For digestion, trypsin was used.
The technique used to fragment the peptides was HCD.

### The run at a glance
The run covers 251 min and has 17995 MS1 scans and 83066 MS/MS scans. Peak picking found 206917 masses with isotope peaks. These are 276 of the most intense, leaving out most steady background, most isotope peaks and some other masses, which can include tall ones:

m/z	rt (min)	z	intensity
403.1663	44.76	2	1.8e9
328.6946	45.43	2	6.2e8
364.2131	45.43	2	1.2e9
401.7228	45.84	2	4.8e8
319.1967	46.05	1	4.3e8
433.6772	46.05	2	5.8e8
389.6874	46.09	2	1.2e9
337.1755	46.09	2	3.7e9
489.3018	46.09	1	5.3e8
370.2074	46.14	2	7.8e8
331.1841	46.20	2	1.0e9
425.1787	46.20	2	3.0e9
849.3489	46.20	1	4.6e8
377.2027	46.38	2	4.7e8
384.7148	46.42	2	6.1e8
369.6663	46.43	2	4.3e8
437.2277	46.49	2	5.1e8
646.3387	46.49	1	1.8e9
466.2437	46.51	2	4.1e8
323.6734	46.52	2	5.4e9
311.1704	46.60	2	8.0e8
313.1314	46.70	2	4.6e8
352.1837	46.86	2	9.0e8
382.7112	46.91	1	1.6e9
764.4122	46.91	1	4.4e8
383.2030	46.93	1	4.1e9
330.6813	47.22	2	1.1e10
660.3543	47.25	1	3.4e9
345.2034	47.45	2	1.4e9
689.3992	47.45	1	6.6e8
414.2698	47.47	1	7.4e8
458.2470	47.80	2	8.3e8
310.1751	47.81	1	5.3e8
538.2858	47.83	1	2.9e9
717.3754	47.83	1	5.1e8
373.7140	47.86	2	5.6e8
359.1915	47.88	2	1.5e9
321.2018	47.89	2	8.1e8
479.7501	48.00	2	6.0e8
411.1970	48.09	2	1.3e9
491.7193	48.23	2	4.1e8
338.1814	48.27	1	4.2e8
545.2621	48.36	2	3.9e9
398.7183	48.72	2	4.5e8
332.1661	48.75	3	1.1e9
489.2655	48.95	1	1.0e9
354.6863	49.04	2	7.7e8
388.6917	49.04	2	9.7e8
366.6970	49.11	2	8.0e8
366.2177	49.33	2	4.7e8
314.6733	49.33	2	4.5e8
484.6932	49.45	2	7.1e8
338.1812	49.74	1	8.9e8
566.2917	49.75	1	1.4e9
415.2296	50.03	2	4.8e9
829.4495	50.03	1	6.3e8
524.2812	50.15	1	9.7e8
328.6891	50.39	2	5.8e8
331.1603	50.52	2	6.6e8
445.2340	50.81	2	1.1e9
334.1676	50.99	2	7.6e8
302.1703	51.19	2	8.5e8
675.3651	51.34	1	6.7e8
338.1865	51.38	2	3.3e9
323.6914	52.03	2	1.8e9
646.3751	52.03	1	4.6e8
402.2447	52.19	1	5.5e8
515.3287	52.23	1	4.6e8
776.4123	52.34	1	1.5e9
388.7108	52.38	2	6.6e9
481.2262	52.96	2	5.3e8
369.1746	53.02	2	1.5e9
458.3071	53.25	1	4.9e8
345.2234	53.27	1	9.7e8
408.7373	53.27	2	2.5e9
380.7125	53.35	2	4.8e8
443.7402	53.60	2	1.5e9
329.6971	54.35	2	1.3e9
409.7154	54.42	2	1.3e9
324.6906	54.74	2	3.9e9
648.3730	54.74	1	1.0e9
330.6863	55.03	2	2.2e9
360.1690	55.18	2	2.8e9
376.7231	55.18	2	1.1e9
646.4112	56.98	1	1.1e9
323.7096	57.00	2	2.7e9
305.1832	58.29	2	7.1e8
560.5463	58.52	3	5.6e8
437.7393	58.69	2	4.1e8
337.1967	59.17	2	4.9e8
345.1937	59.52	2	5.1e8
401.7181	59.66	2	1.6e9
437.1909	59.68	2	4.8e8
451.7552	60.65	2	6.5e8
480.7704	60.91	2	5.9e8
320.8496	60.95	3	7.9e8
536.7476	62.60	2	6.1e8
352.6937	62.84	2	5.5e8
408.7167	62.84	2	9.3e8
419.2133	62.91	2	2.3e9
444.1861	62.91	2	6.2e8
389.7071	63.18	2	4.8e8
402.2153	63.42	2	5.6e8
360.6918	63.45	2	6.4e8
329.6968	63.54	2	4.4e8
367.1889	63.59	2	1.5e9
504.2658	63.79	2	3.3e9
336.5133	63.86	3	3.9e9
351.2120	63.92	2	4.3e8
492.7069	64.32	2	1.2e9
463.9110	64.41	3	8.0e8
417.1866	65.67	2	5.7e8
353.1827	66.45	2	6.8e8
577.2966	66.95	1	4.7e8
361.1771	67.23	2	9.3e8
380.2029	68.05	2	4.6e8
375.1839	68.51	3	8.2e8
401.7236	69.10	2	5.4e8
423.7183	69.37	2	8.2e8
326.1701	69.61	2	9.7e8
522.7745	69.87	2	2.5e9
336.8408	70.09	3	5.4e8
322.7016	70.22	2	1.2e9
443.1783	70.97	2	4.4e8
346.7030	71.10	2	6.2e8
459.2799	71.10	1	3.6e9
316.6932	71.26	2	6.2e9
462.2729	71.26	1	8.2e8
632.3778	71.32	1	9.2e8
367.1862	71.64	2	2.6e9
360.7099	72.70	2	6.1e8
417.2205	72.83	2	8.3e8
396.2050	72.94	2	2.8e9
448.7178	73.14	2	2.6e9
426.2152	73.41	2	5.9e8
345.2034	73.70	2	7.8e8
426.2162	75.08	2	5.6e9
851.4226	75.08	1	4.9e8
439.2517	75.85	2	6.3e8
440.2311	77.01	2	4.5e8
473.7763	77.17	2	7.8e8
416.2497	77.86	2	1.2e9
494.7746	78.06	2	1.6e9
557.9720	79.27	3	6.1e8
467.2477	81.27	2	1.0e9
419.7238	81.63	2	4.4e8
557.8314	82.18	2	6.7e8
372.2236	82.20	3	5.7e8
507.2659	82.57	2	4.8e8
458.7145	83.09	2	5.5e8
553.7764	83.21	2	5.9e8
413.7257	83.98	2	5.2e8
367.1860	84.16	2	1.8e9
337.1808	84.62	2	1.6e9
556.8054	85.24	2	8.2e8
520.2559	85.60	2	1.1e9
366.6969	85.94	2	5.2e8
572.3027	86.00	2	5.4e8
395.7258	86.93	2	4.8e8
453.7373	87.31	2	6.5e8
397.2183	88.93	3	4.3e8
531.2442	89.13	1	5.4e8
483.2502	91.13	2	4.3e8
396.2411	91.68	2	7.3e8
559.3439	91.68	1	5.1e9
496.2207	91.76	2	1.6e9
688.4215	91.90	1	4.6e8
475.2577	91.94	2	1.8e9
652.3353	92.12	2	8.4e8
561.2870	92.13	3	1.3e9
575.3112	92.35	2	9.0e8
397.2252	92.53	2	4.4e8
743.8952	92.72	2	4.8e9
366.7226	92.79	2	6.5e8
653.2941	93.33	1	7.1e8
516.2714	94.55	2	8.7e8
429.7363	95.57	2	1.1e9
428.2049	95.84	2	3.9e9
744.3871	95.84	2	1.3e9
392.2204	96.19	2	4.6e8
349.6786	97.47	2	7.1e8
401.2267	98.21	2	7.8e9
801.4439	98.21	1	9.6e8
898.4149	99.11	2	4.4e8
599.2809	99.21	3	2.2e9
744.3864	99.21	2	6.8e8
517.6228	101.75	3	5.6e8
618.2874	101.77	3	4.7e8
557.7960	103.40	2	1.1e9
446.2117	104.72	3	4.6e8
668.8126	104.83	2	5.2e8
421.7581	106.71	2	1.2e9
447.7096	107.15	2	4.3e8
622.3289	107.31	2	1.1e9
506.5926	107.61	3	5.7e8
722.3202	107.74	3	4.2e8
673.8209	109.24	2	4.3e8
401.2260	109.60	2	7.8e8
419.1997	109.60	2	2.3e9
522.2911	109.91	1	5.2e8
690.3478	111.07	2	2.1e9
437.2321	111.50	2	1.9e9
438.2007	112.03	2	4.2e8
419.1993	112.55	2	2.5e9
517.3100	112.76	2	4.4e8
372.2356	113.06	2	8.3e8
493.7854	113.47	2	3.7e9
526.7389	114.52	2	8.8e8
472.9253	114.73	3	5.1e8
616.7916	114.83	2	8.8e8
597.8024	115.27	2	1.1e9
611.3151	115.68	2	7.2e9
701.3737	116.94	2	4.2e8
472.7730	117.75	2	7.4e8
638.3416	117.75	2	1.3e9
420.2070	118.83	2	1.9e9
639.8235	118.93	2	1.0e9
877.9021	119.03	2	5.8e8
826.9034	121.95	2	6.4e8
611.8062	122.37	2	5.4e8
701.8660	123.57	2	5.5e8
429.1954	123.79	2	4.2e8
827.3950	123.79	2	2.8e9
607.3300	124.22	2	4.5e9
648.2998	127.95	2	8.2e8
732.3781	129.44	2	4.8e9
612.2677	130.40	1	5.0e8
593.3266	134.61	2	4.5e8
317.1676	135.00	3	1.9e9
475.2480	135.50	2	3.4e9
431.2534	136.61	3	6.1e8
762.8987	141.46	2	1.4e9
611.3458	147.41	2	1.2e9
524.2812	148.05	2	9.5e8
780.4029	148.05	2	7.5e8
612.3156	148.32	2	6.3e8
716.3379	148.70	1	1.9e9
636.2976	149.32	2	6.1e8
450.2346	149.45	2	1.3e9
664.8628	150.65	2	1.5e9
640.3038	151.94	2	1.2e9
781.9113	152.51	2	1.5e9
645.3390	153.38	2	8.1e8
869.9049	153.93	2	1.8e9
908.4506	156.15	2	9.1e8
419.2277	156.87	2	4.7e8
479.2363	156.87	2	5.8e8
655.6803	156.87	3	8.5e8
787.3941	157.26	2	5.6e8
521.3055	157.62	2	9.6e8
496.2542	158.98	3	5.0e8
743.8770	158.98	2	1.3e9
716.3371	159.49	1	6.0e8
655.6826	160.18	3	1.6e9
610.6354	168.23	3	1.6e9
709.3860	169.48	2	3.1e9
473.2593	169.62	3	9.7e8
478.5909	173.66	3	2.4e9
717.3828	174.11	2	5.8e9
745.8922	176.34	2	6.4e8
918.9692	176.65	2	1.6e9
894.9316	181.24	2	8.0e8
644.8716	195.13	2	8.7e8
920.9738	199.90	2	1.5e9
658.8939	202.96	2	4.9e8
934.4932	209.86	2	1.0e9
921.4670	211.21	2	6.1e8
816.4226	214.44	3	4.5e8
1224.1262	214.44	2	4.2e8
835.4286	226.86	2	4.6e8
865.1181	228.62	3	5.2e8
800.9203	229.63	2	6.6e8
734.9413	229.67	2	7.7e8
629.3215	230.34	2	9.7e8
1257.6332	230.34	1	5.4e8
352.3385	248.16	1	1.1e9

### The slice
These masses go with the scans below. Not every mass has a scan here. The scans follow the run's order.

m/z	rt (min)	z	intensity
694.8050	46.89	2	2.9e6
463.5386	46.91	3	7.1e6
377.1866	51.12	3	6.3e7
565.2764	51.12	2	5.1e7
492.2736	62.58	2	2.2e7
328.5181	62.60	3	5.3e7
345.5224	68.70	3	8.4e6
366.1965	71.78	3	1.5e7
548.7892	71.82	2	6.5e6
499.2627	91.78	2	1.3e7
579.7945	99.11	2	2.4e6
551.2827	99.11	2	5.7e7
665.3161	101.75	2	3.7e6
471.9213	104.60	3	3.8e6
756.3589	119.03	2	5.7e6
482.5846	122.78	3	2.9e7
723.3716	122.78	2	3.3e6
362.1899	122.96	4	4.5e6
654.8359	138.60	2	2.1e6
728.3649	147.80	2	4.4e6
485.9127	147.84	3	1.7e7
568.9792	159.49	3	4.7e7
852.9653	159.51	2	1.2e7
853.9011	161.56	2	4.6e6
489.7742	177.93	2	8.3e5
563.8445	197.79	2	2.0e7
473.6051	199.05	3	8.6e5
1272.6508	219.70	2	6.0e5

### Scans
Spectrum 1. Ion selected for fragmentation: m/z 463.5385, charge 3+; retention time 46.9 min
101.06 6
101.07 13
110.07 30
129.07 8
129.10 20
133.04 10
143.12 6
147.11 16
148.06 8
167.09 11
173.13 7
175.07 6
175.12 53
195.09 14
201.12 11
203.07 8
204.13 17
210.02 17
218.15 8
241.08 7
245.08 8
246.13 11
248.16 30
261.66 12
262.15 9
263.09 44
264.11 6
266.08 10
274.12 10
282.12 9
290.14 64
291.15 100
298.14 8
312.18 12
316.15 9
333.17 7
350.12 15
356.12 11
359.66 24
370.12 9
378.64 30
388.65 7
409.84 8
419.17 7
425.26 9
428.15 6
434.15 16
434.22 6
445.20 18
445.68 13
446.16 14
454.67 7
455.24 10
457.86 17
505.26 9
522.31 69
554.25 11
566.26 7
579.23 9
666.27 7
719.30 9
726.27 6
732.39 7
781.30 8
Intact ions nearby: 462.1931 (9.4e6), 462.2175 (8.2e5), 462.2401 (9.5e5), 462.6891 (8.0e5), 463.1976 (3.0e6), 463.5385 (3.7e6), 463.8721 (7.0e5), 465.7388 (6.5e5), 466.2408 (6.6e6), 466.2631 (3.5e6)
Assigned peaks: 110.07 imm. H | 175.12 y1 | 261.66 y4²⁺ | 264.11 b3-H2O | 282.12 b3 | 312.18 y2 | 370.12 b6²⁺ | 419.17 b4 | 425.26 y3 | 434.15 b7²⁺ | 457.86 precursor-NH3³⁺ | 522.31 y4 | 554.25 y8²⁺
Leading candidate: SGHHC(+57.02)C(+57.02)QPLHR (99%)

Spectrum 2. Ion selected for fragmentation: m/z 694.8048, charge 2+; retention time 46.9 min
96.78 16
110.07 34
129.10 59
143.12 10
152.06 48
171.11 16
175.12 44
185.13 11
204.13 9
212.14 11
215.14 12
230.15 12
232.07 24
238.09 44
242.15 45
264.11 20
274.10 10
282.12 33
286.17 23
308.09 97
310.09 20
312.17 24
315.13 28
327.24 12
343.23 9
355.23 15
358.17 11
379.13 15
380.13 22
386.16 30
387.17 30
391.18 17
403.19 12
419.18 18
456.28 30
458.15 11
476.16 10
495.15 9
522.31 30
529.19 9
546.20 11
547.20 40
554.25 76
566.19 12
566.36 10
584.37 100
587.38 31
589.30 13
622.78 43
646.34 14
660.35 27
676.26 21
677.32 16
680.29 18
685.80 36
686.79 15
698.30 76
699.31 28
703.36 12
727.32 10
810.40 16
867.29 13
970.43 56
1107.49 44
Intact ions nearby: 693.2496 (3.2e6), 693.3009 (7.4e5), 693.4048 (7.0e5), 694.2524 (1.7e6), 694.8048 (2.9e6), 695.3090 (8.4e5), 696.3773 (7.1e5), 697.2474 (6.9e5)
The same neutral mass as scan 1, in a different charge state and at about the same time. Recurring here: scan 1's b3, b4, y1, y2, y4 and y8²⁺.
Assigned peaks: 110.07 imm. H | 175.12 y1 | 264.11 b3-H2O | 282.12 b3 | 312.17 y2 | 391.18 a4 | 419.18 b4 | 522.31 y4 | 554.25 y8²⁺ | 622.78 y9²⁺ | 685.80 precursor-H2O²⁺ | 810.40 y6 | 867.29 b7 | 970.43 y7 | 1107.49 y8
Leading candidate: SGHHC(+57.02)C(+57.02)QPLHR (99%)

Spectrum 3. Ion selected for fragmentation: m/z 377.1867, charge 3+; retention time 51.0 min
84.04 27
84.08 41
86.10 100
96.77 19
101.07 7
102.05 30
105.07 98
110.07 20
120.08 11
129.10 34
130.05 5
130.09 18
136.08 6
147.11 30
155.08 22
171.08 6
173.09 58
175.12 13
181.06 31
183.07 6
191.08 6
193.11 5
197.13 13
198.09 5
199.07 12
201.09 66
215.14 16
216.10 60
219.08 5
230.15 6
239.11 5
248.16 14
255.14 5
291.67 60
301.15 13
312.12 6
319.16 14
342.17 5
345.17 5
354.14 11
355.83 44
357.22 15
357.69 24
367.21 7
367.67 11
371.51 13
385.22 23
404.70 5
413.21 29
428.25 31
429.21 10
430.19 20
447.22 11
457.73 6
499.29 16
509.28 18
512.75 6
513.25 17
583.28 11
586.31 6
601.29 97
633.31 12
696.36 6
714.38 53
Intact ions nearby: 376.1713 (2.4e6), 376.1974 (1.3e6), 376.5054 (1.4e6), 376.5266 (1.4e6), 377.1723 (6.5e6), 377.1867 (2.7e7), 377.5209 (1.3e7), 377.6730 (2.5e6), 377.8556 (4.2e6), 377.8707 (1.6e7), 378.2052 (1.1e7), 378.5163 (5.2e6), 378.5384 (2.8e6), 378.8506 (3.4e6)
Assigned peaks: 84.04 imm. E-H2O | 84.08 imm. K-NH3 | 86.10 imm. L/I | 101.07 imm. Q | 102.05 imm. E | 110.07 imm. H | 129.10 y1-H2O | 130.09 y1-NH3 | 147.11 y1 | 173.09 int. AE-CO | 183.07 int. AE-H2O | 193.11 y3²⁺ | 198.09 b2-H2O | 199.07 b2-NH3 | 201.09 int. AE | 216.10 b2 | 230.15 y2-H2O | 239.11 int. HT | 248.16 y2 | 301.15 y5²⁺ | 354.14 int. SEH | 357.69 y6²⁺ | 367.21 y3-H2O | 371.51 precursor-NH3³⁺ | 385.22 y3 | 413.21 y7-H2O²⁺ | 457.73 y8²⁺ | 512.75 y9-H2O²⁺ | 513.25 y9-NH3²⁺ | 583.28 y5-H2O | 601.29 y5 | 696.36 y6-H2O | 714.38 y6
Leading candidate: SQAEISEHTK (99%)

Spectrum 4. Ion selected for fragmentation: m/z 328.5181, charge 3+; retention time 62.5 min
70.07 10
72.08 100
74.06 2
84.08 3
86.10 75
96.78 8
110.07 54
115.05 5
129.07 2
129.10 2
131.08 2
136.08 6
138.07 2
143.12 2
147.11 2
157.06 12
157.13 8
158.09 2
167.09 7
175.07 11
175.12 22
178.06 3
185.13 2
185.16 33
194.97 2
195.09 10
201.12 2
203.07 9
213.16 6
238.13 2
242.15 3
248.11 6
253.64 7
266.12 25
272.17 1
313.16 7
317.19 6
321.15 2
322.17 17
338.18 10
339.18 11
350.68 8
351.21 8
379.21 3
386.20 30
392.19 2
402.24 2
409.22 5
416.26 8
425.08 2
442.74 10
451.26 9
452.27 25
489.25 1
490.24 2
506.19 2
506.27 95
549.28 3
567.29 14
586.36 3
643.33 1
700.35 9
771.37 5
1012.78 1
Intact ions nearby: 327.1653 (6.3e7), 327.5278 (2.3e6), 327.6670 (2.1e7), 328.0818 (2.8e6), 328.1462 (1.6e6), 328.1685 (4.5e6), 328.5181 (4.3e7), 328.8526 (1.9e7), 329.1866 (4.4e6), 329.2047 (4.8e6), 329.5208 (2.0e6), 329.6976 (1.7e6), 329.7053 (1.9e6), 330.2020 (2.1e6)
Assigned peaks: 70.07 imm. P | 72.08 imm. V | 86.10 imm. L/I | 110.07 imm. H | 129.07 int. AG | 136.08 imm. Y | 157.13 int. LA-CO | 158.09 y1-NH3 | 167.09 int. GH-CO | 175.12 y1 | 185.13 int. LA | 185.16 a2 | 195.09 int. GH | 213.16 b2 | 242.15 int. LAG | 253.64 y4²⁺ | 266.12 int. AGH | 321.15 y2-NH3 | 322.17 y5²⁺ | 338.18 y2 | 350.68 y6²⁺ | 379.21 int. LAGH | 386.20 y7²⁺ | 392.19 y3-NH3 | 409.22 y3 | 442.74 y8²⁺ | 489.25 y4-NH3 | 506.27 y4 | 643.33 y5 | 700.35 y6
Leading candidate: VLAGHPAYR (99%)

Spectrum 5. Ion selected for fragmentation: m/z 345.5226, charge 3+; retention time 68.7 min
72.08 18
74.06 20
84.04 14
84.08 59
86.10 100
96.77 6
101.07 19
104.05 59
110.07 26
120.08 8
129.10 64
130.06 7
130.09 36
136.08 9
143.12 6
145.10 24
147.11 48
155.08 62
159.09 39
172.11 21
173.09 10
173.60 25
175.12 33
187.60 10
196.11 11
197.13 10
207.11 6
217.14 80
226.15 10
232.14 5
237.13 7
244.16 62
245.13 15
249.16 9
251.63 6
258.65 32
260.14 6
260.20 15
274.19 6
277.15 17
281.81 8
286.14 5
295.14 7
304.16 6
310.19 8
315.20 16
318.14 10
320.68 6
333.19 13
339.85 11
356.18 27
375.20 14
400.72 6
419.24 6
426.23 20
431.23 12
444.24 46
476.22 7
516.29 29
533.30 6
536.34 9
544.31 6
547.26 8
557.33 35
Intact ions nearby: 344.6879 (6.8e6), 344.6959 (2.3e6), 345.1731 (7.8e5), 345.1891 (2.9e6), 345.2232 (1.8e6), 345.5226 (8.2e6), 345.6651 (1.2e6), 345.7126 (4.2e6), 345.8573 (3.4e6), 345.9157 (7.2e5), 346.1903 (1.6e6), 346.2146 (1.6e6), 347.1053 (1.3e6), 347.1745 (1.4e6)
Assigned peaks: 72.08 imm. V | 74.06 y1²⁺ | 84.04 imm. Q-NH3 | 84.08 imm. K-NH3 | 86.10 imm. L/I | 101.07 imm. Q | 110.07 imm. H | 129.10 y1-H2O | 130.09 y1-NH3 | 147.11 y1 | 159.09 imm. W | 187.60 b3²⁺ | 237.13 b2 | 251.63 b4²⁺ | 286.14 b5-H2O²⁺ | 295.14 b5²⁺ | 333.19 y2 | 339.85 precursor-NH3³⁺ | 356.18 b3-H2O
Leading candidate: HVHQSLWK (99%)

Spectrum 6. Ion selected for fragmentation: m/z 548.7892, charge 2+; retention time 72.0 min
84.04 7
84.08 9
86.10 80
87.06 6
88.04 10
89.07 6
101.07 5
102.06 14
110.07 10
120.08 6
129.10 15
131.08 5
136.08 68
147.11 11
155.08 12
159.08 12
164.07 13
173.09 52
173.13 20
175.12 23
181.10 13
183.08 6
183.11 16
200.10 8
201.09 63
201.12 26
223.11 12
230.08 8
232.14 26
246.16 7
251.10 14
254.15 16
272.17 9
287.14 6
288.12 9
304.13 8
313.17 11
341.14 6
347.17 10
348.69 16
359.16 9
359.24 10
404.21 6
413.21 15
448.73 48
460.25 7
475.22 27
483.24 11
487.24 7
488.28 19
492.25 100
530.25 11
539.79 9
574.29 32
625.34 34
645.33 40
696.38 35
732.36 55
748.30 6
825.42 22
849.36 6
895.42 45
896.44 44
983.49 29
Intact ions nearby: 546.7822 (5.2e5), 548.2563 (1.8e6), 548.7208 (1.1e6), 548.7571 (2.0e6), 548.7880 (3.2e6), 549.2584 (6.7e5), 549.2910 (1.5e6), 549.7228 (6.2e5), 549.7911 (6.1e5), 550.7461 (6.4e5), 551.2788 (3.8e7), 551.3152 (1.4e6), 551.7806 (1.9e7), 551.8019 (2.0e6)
Assigned peaks: 84.04 imm. E-H2O | 86.10 imm. L/I | 102.06 imm. E | 110.07 imm. H | 131.08 int. SA-CO | 159.08 int. SA | 173.09 int. AE-CO | 173.13 a2 | 175.12 y1 | 183.08 int. AE-H2O | 183.11 b2-H2O | 201.09 int. AE | 201.12 b2 | 246.16 y2 | 254.15 b3-H2O | 288.12 int. SAE | 313.17 y5²⁺ | 348.69 y6²⁺ | 359.24 y3 | 404.21 y7-H2O²⁺ | 413.21 y7²⁺ | 448.73 y8²⁺ | 483.24 y9-H2O²⁺ | 488.28 y4 | 492.25 y9²⁺ | 625.34 y5 | 696.38 y6 | 825.42 y7 | 983.49 y9
Leading candidate: ISAEAHELAR (99%)

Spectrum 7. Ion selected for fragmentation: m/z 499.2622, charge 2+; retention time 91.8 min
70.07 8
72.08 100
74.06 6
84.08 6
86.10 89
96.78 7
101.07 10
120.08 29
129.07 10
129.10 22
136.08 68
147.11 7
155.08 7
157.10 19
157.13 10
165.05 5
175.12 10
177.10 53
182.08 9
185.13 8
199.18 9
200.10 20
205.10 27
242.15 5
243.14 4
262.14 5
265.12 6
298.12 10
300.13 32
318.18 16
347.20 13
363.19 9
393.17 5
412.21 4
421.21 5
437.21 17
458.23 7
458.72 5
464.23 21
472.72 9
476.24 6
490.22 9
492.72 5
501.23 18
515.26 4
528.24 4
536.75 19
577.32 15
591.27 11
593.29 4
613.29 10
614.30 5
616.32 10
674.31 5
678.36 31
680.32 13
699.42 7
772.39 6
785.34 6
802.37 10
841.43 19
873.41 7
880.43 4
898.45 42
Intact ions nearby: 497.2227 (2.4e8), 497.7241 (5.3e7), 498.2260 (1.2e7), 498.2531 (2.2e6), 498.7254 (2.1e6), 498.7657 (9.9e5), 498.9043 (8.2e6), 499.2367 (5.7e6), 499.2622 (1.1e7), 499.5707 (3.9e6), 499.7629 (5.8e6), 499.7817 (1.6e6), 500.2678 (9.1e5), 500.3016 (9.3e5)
Assigned peaks: 72.08 imm. V | 74.06 imm. T | 84.08 imm. K-NH3 | 86.10 imm. L/I | 129.10 a2 | 136.08 imm. Y | 147.11 y1 | 157.10 b2 | 262.14 y2 | 265.12 int. YT | 363.19 y3 | 412.21 y7-H2O²⁺ | 464.23 y4 | 577.32 y5 | 678.36 y6 | 841.43 y7 | 898.45 y8
Leading candidate: VGYTITTDK (99%)

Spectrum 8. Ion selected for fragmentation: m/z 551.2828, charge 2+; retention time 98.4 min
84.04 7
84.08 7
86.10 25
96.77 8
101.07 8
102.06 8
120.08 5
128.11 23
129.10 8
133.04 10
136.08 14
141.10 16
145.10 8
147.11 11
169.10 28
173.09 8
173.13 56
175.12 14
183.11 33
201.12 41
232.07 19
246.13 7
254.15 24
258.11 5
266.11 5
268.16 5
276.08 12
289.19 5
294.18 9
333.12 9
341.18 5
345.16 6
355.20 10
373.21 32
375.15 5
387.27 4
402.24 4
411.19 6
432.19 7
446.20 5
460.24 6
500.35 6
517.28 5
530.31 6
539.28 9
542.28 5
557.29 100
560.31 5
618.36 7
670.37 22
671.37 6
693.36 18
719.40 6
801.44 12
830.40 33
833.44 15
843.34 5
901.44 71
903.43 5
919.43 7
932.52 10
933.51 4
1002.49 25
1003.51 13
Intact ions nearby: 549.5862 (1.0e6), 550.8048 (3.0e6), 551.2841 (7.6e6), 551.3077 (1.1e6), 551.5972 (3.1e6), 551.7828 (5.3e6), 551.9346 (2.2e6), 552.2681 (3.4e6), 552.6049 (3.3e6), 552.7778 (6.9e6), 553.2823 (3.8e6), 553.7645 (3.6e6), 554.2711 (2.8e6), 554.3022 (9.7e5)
Assigned peaks: 84.04 imm. E-H2O | 84.08 imm. K-NH3 | 86.10 imm. L/I | 102.06 imm. E | 129.10 y1-H2O | 133.04 imm. C(cam) | 145.10 int. TA-CO | 147.11 y1 | 173.09 int. TA | 173.13 a2 | 183.11 b2-H2O | 201.12 b2 | 232.07 int. AC(+57.02) | 254.15 b3-H2O | 333.12 int. TAC(+57.02) | 345.16 int. AC(+57.02)I | 355.20 y3-H2O | 373.21 y3 | 411.19 int. PSPE | 432.19 b4 | 446.20 int. TAC(+57.02)I | 460.24 y4 | 539.28 y5-H2O | 542.28 precursor-H2O²⁺ | 557.29 y5 | 670.37 y6 | 830.40 y7 | 901.44 y8 | 1002.49 y9
Leading candidate: VTAC(+57.02)IPSPEK (99%)

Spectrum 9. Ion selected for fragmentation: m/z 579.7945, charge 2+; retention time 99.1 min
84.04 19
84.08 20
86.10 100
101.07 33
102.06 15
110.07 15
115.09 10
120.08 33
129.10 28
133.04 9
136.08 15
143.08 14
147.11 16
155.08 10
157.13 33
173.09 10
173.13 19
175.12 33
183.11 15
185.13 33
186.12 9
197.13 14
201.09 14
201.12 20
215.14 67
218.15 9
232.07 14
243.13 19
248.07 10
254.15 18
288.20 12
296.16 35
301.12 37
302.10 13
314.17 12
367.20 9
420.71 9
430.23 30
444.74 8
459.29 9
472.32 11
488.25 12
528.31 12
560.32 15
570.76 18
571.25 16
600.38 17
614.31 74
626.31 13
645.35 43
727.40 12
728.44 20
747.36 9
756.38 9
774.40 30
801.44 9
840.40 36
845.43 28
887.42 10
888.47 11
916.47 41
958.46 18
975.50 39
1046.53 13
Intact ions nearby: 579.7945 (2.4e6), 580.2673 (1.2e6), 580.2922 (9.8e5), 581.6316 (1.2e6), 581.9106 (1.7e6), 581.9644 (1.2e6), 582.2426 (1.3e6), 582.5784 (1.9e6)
Relative to scan 8, the neutral mass is about 57.02 Da heavier. Recurring here: scan 8's b2 and y1. Moved by the same mass: that scan's y3 to 430.23, y5 to 614.31, y6 to 727.40, y7 to 887.42, y8 to 958.46.
Assigned peaks: 84.08 imm. K-NH3 | 86.10 imm. L/I | 129.10 y1-H2O | 133.04 imm. C(cam) | 147.11 y1 | 173.13 a2 | 183.11 b2-H2O | 201.12 b2 | 254.15 b3-H2O | 430.23 y3 | 614.31 y5 | 727.40 y6 | 887.42 y7 | 958.46 y8
Leading candidate: VTAC(+57.02)IPSPE(+57.02)K (75%)

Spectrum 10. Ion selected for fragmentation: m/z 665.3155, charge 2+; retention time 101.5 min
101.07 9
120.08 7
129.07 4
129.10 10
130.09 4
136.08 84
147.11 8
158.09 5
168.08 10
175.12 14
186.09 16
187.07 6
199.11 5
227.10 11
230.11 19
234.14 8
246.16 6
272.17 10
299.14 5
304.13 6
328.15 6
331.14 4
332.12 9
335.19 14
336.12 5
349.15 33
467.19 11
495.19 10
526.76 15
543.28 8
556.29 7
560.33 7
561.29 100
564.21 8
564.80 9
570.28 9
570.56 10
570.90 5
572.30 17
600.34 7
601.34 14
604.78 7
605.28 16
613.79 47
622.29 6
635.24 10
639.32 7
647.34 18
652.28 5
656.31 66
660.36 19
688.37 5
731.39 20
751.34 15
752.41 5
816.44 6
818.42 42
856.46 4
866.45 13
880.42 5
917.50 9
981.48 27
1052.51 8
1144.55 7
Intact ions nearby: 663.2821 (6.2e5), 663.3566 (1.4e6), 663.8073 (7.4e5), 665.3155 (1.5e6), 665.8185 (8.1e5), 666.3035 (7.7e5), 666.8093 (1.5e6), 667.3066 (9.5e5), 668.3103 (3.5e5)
Assigned peaks: 101.07 a1 | 129.10 y1-H2O | 130.09 y1-NH3 | 136.08 imm. Y | 147.11 y1 | 158.09 a2 | 168.08 b2-H2O | 186.09 b2 | 199.11 int. PE-CO | 227.10 int. PE | 234.14 y2 | 328.15 int. PET | 331.14 b3-H2O | 332.12 b3-NH3 | 335.19 y3 | 349.15 b3 | 495.19 b4-NH3 | 543.28 y5-H2O | 561.29 y5 | 652.28 b6-H2O | 656.31 precursor-H2O²⁺ | 660.36 y6 | 731.39 y7 | 751.34 b7-H2O | 818.42 y8 | 981.48 y9 | 1144.55 y10
Leading candidate: QGYYSAVPETSK (99%)

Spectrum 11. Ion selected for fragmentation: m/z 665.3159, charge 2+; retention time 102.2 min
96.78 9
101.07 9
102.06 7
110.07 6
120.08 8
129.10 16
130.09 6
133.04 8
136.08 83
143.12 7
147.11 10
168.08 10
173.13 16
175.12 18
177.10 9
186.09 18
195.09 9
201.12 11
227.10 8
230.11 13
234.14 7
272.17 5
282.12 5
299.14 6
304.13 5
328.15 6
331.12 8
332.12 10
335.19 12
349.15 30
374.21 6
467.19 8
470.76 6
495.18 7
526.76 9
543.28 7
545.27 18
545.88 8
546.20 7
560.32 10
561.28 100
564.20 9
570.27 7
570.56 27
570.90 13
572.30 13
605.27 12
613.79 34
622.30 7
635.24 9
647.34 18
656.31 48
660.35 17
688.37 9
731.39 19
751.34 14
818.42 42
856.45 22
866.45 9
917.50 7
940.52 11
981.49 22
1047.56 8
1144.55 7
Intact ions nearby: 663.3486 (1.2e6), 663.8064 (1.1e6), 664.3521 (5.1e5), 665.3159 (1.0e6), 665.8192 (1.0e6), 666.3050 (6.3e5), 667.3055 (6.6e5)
Same precursor as scan 10. Recurring here: scan 10's y2, y3, y5, y6, y7, y8, y9 and y10.
Assigned peaks: 101.07 a1 | 102.06 imm. E | 129.10 y1-H2O | 130.09 y1-NH3 | 136.08 imm. Y | 147.11 y1 | 168.08 b2-H2O | 186.09 b2 | 227.10 int. PE | 234.14 y2 | 328.15 int. PET | 332.12 b3-NH3 | 335.19 y3 | 349.15 b3 | 495.18 b4-NH3 | 543.28 y5-H2O | 561.28 y5 | 656.31 precursor-H2O²⁺ | 660.35 y6 | 731.39 y7 | 751.34 b7-H2O | 818.42 y8 | 981.49 y9 | 1144.55 y10
Leading candidate: QGYYSAVPETSK (99%)

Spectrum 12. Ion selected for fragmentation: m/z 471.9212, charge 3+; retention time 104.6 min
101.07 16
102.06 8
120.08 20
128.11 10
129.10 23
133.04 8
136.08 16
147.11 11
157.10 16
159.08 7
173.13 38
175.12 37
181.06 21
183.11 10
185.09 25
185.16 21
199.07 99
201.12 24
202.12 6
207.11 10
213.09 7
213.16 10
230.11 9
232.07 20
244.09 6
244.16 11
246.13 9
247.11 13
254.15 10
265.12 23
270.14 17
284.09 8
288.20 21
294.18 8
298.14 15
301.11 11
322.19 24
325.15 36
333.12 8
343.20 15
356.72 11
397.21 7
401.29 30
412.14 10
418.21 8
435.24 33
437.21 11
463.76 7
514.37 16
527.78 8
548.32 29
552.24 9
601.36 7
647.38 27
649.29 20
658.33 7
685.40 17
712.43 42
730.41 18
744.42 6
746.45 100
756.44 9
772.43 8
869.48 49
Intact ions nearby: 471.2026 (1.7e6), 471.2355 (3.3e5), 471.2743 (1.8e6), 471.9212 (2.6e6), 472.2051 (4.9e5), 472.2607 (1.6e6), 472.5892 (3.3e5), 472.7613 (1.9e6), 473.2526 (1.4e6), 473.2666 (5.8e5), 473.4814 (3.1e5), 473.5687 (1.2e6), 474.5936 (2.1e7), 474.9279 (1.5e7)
Assigned peaks: 102.06 imm. E | 133.04 imm. C(cam) | 173.13 a2 | 175.12 y1 | 183.11 b2-H2O | 201.12 b2 | 244.16 a3 | 254.15 b3-H2O | 333.12 int. TAC(+57.02) | 343.20 y5²⁺ | 435.24 y7²⁺ | 685.40 y5 | 772.43 y6 | 869.48 y7
Leading candidate: VTAC(+57.02)IPSPEK(+57.02)VR (30%); VTAC(+57.02)IPSPE(+57.02)KVR (10%)
Same sequence; the site is what is uncertain.

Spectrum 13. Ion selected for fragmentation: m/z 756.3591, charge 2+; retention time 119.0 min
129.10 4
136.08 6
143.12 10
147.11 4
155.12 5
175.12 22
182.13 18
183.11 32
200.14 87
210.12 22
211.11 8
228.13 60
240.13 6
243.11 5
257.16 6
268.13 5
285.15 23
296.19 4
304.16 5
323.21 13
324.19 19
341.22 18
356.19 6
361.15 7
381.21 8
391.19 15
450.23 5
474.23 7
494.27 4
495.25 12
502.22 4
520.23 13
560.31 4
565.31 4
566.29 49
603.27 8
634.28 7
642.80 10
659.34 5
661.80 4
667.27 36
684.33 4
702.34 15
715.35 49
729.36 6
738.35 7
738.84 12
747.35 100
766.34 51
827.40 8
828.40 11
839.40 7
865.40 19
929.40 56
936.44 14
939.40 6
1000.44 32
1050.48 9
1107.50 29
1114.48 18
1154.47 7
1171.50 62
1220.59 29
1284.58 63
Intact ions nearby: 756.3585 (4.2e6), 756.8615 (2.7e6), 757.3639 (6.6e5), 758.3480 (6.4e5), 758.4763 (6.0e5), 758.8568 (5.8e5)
Assigned peaks: no assignments
Leading candidate: not identified

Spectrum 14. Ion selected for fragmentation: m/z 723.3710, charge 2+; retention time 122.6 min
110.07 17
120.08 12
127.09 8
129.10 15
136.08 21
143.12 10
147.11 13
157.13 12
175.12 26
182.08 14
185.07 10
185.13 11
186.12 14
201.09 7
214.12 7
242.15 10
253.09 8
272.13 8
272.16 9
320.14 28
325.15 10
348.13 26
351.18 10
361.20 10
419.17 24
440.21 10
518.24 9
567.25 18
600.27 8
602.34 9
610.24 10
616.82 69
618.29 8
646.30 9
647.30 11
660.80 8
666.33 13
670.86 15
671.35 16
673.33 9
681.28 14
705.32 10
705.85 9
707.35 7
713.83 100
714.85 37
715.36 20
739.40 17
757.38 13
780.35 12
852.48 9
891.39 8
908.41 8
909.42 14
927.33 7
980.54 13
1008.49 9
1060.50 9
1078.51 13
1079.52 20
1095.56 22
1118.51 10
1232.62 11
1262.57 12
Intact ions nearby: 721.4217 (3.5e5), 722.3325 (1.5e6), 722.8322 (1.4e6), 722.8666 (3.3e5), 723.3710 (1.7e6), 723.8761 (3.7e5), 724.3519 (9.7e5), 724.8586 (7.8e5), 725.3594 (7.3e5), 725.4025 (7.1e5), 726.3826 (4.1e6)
Assigned peaks: 110.07 imm. H | 175.12 y1 | 186.12 a2 | 214.12 b2 | 351.18 b3 | 361.20 y2 | 602.34 y4 | 616.82 y9²⁺ | 707.35 b6 | 739.40 y5 | 852.48 y6 | 980.54 y7 | 1095.56 y8 | 1232.62 y9
Leading candidate: NVHDQLHQIWR (99%)

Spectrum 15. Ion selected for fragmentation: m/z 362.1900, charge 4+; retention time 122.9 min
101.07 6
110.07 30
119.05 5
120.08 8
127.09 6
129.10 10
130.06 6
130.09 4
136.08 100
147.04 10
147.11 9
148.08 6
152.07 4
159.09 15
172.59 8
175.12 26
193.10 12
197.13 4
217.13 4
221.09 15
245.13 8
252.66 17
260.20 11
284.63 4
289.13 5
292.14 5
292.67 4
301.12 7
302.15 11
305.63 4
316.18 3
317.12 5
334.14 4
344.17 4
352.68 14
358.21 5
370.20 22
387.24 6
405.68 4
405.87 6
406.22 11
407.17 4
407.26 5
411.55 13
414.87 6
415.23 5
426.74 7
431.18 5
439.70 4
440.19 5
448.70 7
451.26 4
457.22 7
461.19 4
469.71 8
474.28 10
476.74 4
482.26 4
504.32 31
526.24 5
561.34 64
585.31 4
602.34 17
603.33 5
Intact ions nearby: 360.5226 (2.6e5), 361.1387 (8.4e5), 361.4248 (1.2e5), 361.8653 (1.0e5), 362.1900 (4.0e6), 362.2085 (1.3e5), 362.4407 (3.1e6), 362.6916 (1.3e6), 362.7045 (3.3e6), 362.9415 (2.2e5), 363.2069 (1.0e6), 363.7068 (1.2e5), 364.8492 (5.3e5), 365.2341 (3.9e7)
Assigned peaks: 101.07 imm. Q | 110.07 imm. H | 159.09 imm. W | 172.59 y2-NH3²⁺ | 175.12 y1 | 344.17 y2-NH3 | 370.20 y5²⁺ | 411.55 y9³⁺ | 426.74 y6²⁺ | 474.28 y3 | 482.26 y7-NH3²⁺ | 585.31 y4-NH3 | 602.34 y4
Leading candidate: NVHDQLHQIWR (99%)

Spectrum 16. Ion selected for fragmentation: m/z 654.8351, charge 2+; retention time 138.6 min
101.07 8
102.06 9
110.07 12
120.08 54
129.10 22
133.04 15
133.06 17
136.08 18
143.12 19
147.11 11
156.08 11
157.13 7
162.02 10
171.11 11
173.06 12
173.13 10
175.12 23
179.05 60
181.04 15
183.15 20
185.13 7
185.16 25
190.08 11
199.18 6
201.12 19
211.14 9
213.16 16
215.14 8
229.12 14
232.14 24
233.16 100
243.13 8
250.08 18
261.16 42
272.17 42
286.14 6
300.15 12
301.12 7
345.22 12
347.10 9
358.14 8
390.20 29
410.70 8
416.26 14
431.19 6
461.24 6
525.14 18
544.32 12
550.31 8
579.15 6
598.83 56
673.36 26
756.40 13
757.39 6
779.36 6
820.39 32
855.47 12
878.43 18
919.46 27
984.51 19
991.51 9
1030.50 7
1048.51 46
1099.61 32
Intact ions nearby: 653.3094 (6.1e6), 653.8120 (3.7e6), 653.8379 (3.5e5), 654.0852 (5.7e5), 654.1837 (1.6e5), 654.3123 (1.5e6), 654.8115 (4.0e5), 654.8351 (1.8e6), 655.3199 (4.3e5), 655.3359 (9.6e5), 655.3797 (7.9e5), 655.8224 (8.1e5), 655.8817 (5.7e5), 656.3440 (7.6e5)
Assigned peaks: 101.07 imm. Q | 102.06 imm. E | 120.08 imm. F | 175.12 y1 | 232.14 y2 | 233.16 a2 | 261.16 b2 | 345.22 y3 | 390.20 b3 | 410.70 y7²⁺ | 416.26 y4 | 544.32 y5 | 673.36 y6 | 756.40 y7-CH4SO | 820.39 y7 | 855.47 y8-CH4SO | 919.46 y8 | 984.51 y9-CH4SO | 1030.50 y9-H2O | 1048.51 y9
Leading candidate: FIEVM(+15.99)EQALGR (99%)

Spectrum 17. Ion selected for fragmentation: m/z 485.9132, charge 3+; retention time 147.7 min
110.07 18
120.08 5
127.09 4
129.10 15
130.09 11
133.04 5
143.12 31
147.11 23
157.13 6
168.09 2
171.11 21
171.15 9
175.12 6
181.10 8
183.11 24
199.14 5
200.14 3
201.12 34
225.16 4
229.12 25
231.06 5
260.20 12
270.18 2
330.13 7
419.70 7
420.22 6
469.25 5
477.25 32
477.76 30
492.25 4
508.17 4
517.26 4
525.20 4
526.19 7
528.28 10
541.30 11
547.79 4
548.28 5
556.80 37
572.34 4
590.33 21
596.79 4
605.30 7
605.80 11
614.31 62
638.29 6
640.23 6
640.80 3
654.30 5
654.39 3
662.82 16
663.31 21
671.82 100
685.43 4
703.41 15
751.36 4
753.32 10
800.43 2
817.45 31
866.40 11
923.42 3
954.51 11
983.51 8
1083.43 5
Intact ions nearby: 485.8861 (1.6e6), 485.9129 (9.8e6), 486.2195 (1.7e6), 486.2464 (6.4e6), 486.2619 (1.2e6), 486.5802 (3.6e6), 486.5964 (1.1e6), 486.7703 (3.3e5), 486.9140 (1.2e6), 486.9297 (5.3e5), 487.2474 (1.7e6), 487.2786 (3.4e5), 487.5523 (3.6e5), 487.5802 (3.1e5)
Assigned peaks: 110.07 imm. H | 129.10 y1-H2O | 130.09 y1-NH3 | 133.04 imm. C(cam) | 143.12 int. LG-CO | 147.11 y1 | 171.11 int. LG | 201.12 a2 | 229.12 b2 | 231.06 int. DD | 260.20 y2 | 420.22 y3 | 469.25 y8-NH3²⁺ | 477.25 y4 | 477.76 y8²⁺ | 528.28 y9²⁺ | 547.79 y10-H2O²⁺ | 548.28 y10-NH3²⁺ | 556.80 y10²⁺ | 590.33 y5 | 605.30 y11-H2O²⁺ | 605.80 y11-NH3²⁺ | 614.31 y11²⁺ | 662.82 y12-H2O²⁺ | 663.31 y12-NH3²⁺ | 671.82 y12²⁺ | 703.41 y6 | 753.32 b7 | 800.43 y7-NH3 | 817.45 y7 | 866.40 b8 | 954.51 y8
Leading candidate: LDDGTHNLLGC(+57.02)LK (99%)

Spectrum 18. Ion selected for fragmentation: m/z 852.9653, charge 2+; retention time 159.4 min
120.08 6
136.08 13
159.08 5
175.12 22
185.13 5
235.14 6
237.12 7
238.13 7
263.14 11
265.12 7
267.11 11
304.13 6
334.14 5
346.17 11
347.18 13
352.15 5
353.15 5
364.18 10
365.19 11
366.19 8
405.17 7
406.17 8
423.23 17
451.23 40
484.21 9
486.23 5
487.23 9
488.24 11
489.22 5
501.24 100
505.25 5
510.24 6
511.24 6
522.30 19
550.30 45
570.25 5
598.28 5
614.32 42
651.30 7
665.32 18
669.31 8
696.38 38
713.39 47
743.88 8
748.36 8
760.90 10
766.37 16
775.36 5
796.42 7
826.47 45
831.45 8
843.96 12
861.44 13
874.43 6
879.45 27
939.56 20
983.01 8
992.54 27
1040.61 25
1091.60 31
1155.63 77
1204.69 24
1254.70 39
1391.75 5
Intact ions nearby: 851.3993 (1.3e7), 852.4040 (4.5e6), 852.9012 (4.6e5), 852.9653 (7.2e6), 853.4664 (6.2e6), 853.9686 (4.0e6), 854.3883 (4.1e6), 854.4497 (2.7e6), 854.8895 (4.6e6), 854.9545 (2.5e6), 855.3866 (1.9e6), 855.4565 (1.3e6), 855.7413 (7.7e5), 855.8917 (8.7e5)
Assigned peaks: 175.12 y1 | 185.13 b2 | 267.11 int. EH | 423.23 a4 | 451.23 b4 | 484.21 y4-NH3 | 501.24 y4 | 522.30 a5 | 550.30 b5 | 614.32 y5 | 665.32 b6 | 696.38 y12²⁺ | 713.39 y6 | 748.36 b7-H2O | 760.90 y13²⁺ | 766.37 b7 | 796.42 y14²⁺ | 826.47 y7 | 843.96 precursor-H2O²⁺ | 861.44 b8-H2O | 879.45 b8 | 939.56 y8 | 992.54 b9 | 1040.61 y9 | 1091.60 b10 | 1155.63 y10 | 1204.69 b11 | 1254.70 y11 | 1391.75 y12
Leading candidate: LAEHVDTLIVIPNDR (99%)

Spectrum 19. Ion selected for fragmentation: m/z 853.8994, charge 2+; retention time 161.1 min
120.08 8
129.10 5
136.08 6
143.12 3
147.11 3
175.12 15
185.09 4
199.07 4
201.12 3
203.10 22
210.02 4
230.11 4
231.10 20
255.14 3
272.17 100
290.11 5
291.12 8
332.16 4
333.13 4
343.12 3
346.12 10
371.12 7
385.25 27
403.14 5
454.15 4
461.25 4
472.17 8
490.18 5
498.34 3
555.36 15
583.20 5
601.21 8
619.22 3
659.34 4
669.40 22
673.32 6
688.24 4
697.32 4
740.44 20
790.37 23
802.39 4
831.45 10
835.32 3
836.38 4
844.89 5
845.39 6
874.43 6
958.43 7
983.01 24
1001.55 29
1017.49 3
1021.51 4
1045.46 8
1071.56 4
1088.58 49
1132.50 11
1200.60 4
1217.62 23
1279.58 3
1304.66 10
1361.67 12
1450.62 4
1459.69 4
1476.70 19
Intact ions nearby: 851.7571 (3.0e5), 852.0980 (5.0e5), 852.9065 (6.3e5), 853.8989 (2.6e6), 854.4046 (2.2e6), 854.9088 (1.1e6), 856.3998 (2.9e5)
Assigned peaks: 120.08 imm. F | 175.12 y1 | 203.10 a2 | 231.10 b2 | 255.14 y2-NH3 | 272.17 y2 | 346.12 b3 | 385.25 y3 | 403.14 b4 | 498.34 y4 | 555.36 y5 | 669.40 y6 | 740.44 y7 | 844.89 precursor-H2O²⁺ | 845.39 precursor-NH3²⁺ | 1001.55 y9
Leading candidate: TEDGAECFNANGLIPR (90%)

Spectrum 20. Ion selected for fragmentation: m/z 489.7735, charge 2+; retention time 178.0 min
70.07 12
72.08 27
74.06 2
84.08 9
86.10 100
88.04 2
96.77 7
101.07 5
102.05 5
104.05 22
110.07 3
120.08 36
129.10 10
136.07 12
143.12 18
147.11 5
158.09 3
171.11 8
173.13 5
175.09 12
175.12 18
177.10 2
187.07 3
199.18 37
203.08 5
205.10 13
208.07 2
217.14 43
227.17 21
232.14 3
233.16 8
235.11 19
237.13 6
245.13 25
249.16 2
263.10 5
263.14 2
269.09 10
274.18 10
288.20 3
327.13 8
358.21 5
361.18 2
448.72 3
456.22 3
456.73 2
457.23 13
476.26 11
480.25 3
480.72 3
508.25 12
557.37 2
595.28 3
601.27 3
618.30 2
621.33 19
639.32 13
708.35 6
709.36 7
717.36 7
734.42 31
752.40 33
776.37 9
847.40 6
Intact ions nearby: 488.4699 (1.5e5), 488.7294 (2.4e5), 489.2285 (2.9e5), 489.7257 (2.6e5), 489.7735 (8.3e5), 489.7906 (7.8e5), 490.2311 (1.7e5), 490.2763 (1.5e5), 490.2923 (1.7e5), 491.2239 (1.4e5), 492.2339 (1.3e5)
Assigned peaks: 86.10 imm. L/I | 102.05 imm. E | 104.05 imm. M | 120.08 imm. F | 158.09 y1-NH3 | 175.12 y1 | 187.07 int. EG | 199.18 int. II-CO | 217.14 a2 | 227.17 int. II | 232.14 y2 | 245.13 b2 | 358.21 b3 | 361.18 y3 | 508.25 y4 | 621.33 y5 | 734.42 y6
Leading candidate: MIILFEGR (90%)

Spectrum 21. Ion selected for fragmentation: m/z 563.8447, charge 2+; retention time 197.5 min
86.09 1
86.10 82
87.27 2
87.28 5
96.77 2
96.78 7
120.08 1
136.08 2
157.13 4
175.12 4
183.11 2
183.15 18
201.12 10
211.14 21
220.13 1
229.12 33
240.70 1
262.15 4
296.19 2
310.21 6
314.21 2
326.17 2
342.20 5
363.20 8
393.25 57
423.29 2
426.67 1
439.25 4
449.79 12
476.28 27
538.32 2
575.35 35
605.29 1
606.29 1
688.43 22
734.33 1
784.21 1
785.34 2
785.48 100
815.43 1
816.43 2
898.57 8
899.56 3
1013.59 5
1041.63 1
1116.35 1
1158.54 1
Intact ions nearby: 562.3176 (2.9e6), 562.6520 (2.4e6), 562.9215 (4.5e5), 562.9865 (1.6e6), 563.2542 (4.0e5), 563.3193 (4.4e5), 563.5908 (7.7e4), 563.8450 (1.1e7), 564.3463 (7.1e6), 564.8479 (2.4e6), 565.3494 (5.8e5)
Assigned peaks: 86.10 imm. L/I | 175.12 y1 | 183.15 int. LP-CO | 201.12 a2 | 211.14 int. LP | 229.12 b2 | 262.15 y2 | 310.21 int. PLV | 314.21 a3 | 326.17 int. DLP | 342.20 b3 | 363.20 y3 | 393.25 y7²⁺ | 423.29 int. LPLV | 439.25 b4 | 449.79 y8²⁺ | 476.28 y4 | 575.35 y5 | 688.43 y6 | 785.48 y7 | 898.57 y8 | 1013.59 y9
Leading candidate: LDLPLVLTSR (99%)

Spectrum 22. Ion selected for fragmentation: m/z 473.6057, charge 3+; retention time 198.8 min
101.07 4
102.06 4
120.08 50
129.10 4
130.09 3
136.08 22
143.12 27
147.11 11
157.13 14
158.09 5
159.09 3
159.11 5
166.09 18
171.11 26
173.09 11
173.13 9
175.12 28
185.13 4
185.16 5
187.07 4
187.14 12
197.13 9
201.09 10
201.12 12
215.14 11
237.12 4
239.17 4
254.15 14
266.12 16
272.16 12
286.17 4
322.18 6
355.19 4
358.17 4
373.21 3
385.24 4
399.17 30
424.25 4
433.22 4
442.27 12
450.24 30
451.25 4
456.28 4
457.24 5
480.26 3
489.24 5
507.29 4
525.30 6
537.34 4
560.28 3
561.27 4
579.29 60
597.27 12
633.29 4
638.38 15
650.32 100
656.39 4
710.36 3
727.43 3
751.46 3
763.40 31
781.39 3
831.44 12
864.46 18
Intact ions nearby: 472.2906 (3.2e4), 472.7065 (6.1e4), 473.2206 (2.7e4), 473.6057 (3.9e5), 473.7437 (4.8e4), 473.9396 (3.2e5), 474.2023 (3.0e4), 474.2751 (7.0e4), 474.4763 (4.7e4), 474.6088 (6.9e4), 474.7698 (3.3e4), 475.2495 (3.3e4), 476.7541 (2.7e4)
Assigned peaks: 101.07 imm. Q | 102.06 imm. E | 120.08 imm. F | 143.12 a2 | 157.13 int. AL-CO | 158.09 y1-NH3 | 171.11 b2 | 173.09 int. AE-CO | 175.12 y1 | 185.13 int. AL | 187.14 int. LT-CO | 197.13 int. LT-H2O | 201.09 int. AE | 215.14 int. LT | 254.15 int. LTG-H2O | 272.16 int. LTG | 286.17 int. ALT | 322.18 y2 | 373.21 y6-H2O²⁺ | 385.24 b4 | 424.25 b5-H2O | 433.22 y3-NH3 | 442.27 b5 | 450.24 y3 | 537.34 b6-H2O | 561.27 y4-H2O | 579.29 y4 | 633.29 y5-NH3 | 638.38 b7-H2O | 650.32 y5 | 656.39 b7 | 751.46 b8-H2O | 763.40 y6 | 864.46 y7
Leading candidate: VALTGLTLAEQFR (98%)

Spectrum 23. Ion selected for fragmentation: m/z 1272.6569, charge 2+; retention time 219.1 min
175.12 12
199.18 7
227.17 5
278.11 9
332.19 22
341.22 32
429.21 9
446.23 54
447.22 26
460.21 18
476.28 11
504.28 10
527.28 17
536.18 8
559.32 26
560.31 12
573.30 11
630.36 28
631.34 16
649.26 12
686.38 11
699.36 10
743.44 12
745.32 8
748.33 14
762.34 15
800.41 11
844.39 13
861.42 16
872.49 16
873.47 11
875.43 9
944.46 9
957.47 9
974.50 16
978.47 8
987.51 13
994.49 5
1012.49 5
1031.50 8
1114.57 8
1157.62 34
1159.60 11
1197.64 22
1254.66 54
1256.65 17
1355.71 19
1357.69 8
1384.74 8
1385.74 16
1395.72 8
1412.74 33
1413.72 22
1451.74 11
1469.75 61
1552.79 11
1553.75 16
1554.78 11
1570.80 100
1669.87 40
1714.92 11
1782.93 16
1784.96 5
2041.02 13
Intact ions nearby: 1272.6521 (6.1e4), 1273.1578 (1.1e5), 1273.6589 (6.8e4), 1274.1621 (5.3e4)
Assigned peaks: 527.28 y5 | 699.36 y7 | 800.41 y8 | 1157.62 y11 | 1159.60 b11 | 1385.74 y13 | 1714.92 y16
Leading candidate: IELSSATQSEIN(+0.98)LPFITATPEGPK (50%)

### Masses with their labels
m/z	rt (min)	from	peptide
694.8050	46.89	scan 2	SGHHC(+57.02)C(+57.02)QPLHR
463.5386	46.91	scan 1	SGHHC(+57.02)C(+57.02)QPLHR
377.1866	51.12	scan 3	SQAEISEHTK
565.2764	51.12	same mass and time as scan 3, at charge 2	SQAEISEHTK
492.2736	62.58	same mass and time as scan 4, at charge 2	VLAGHPAYR
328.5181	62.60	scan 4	VLAGHPAYR
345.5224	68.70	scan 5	HVHQSLWK
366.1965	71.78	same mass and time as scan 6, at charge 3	ISAEAHELAR
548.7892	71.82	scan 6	ISAEAHELAR
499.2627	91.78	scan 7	VGYTITTDK
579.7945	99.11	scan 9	VTAC(+57.02)IPSPE(+57.02)K (uncertain)
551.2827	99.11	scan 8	VTAC(+57.02)IPSPEK
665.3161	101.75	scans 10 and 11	QGYYSAVPETSK
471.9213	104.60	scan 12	VTAC(+57.02)IPSPEK(+57.02)VR (only a guess)
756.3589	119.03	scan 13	not assigned
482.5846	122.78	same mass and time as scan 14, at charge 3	NVHDQLHQIWR
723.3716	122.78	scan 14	NVHDQLHQIWR
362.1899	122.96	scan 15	NVHDQLHQIWR
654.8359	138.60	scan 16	FIEVM(+15.99)EQALGR
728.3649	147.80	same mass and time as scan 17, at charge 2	LDDGTHNLLGC(+57.02)LK
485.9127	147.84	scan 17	LDDGTHNLLGC(+57.02)LK
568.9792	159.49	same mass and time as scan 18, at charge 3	LAEHVDTLIVIPNDR
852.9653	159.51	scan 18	LAEHVDTLIVIPNDR
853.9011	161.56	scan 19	TEDGAECFNANGLIPR
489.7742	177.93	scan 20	MIILFEGR
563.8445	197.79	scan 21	LDLPLVLTSR
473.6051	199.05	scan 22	VALTGLTLAEQFR
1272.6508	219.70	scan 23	IELSSATQSEIN(+0.98)LPFITATPEGPK (uncertain)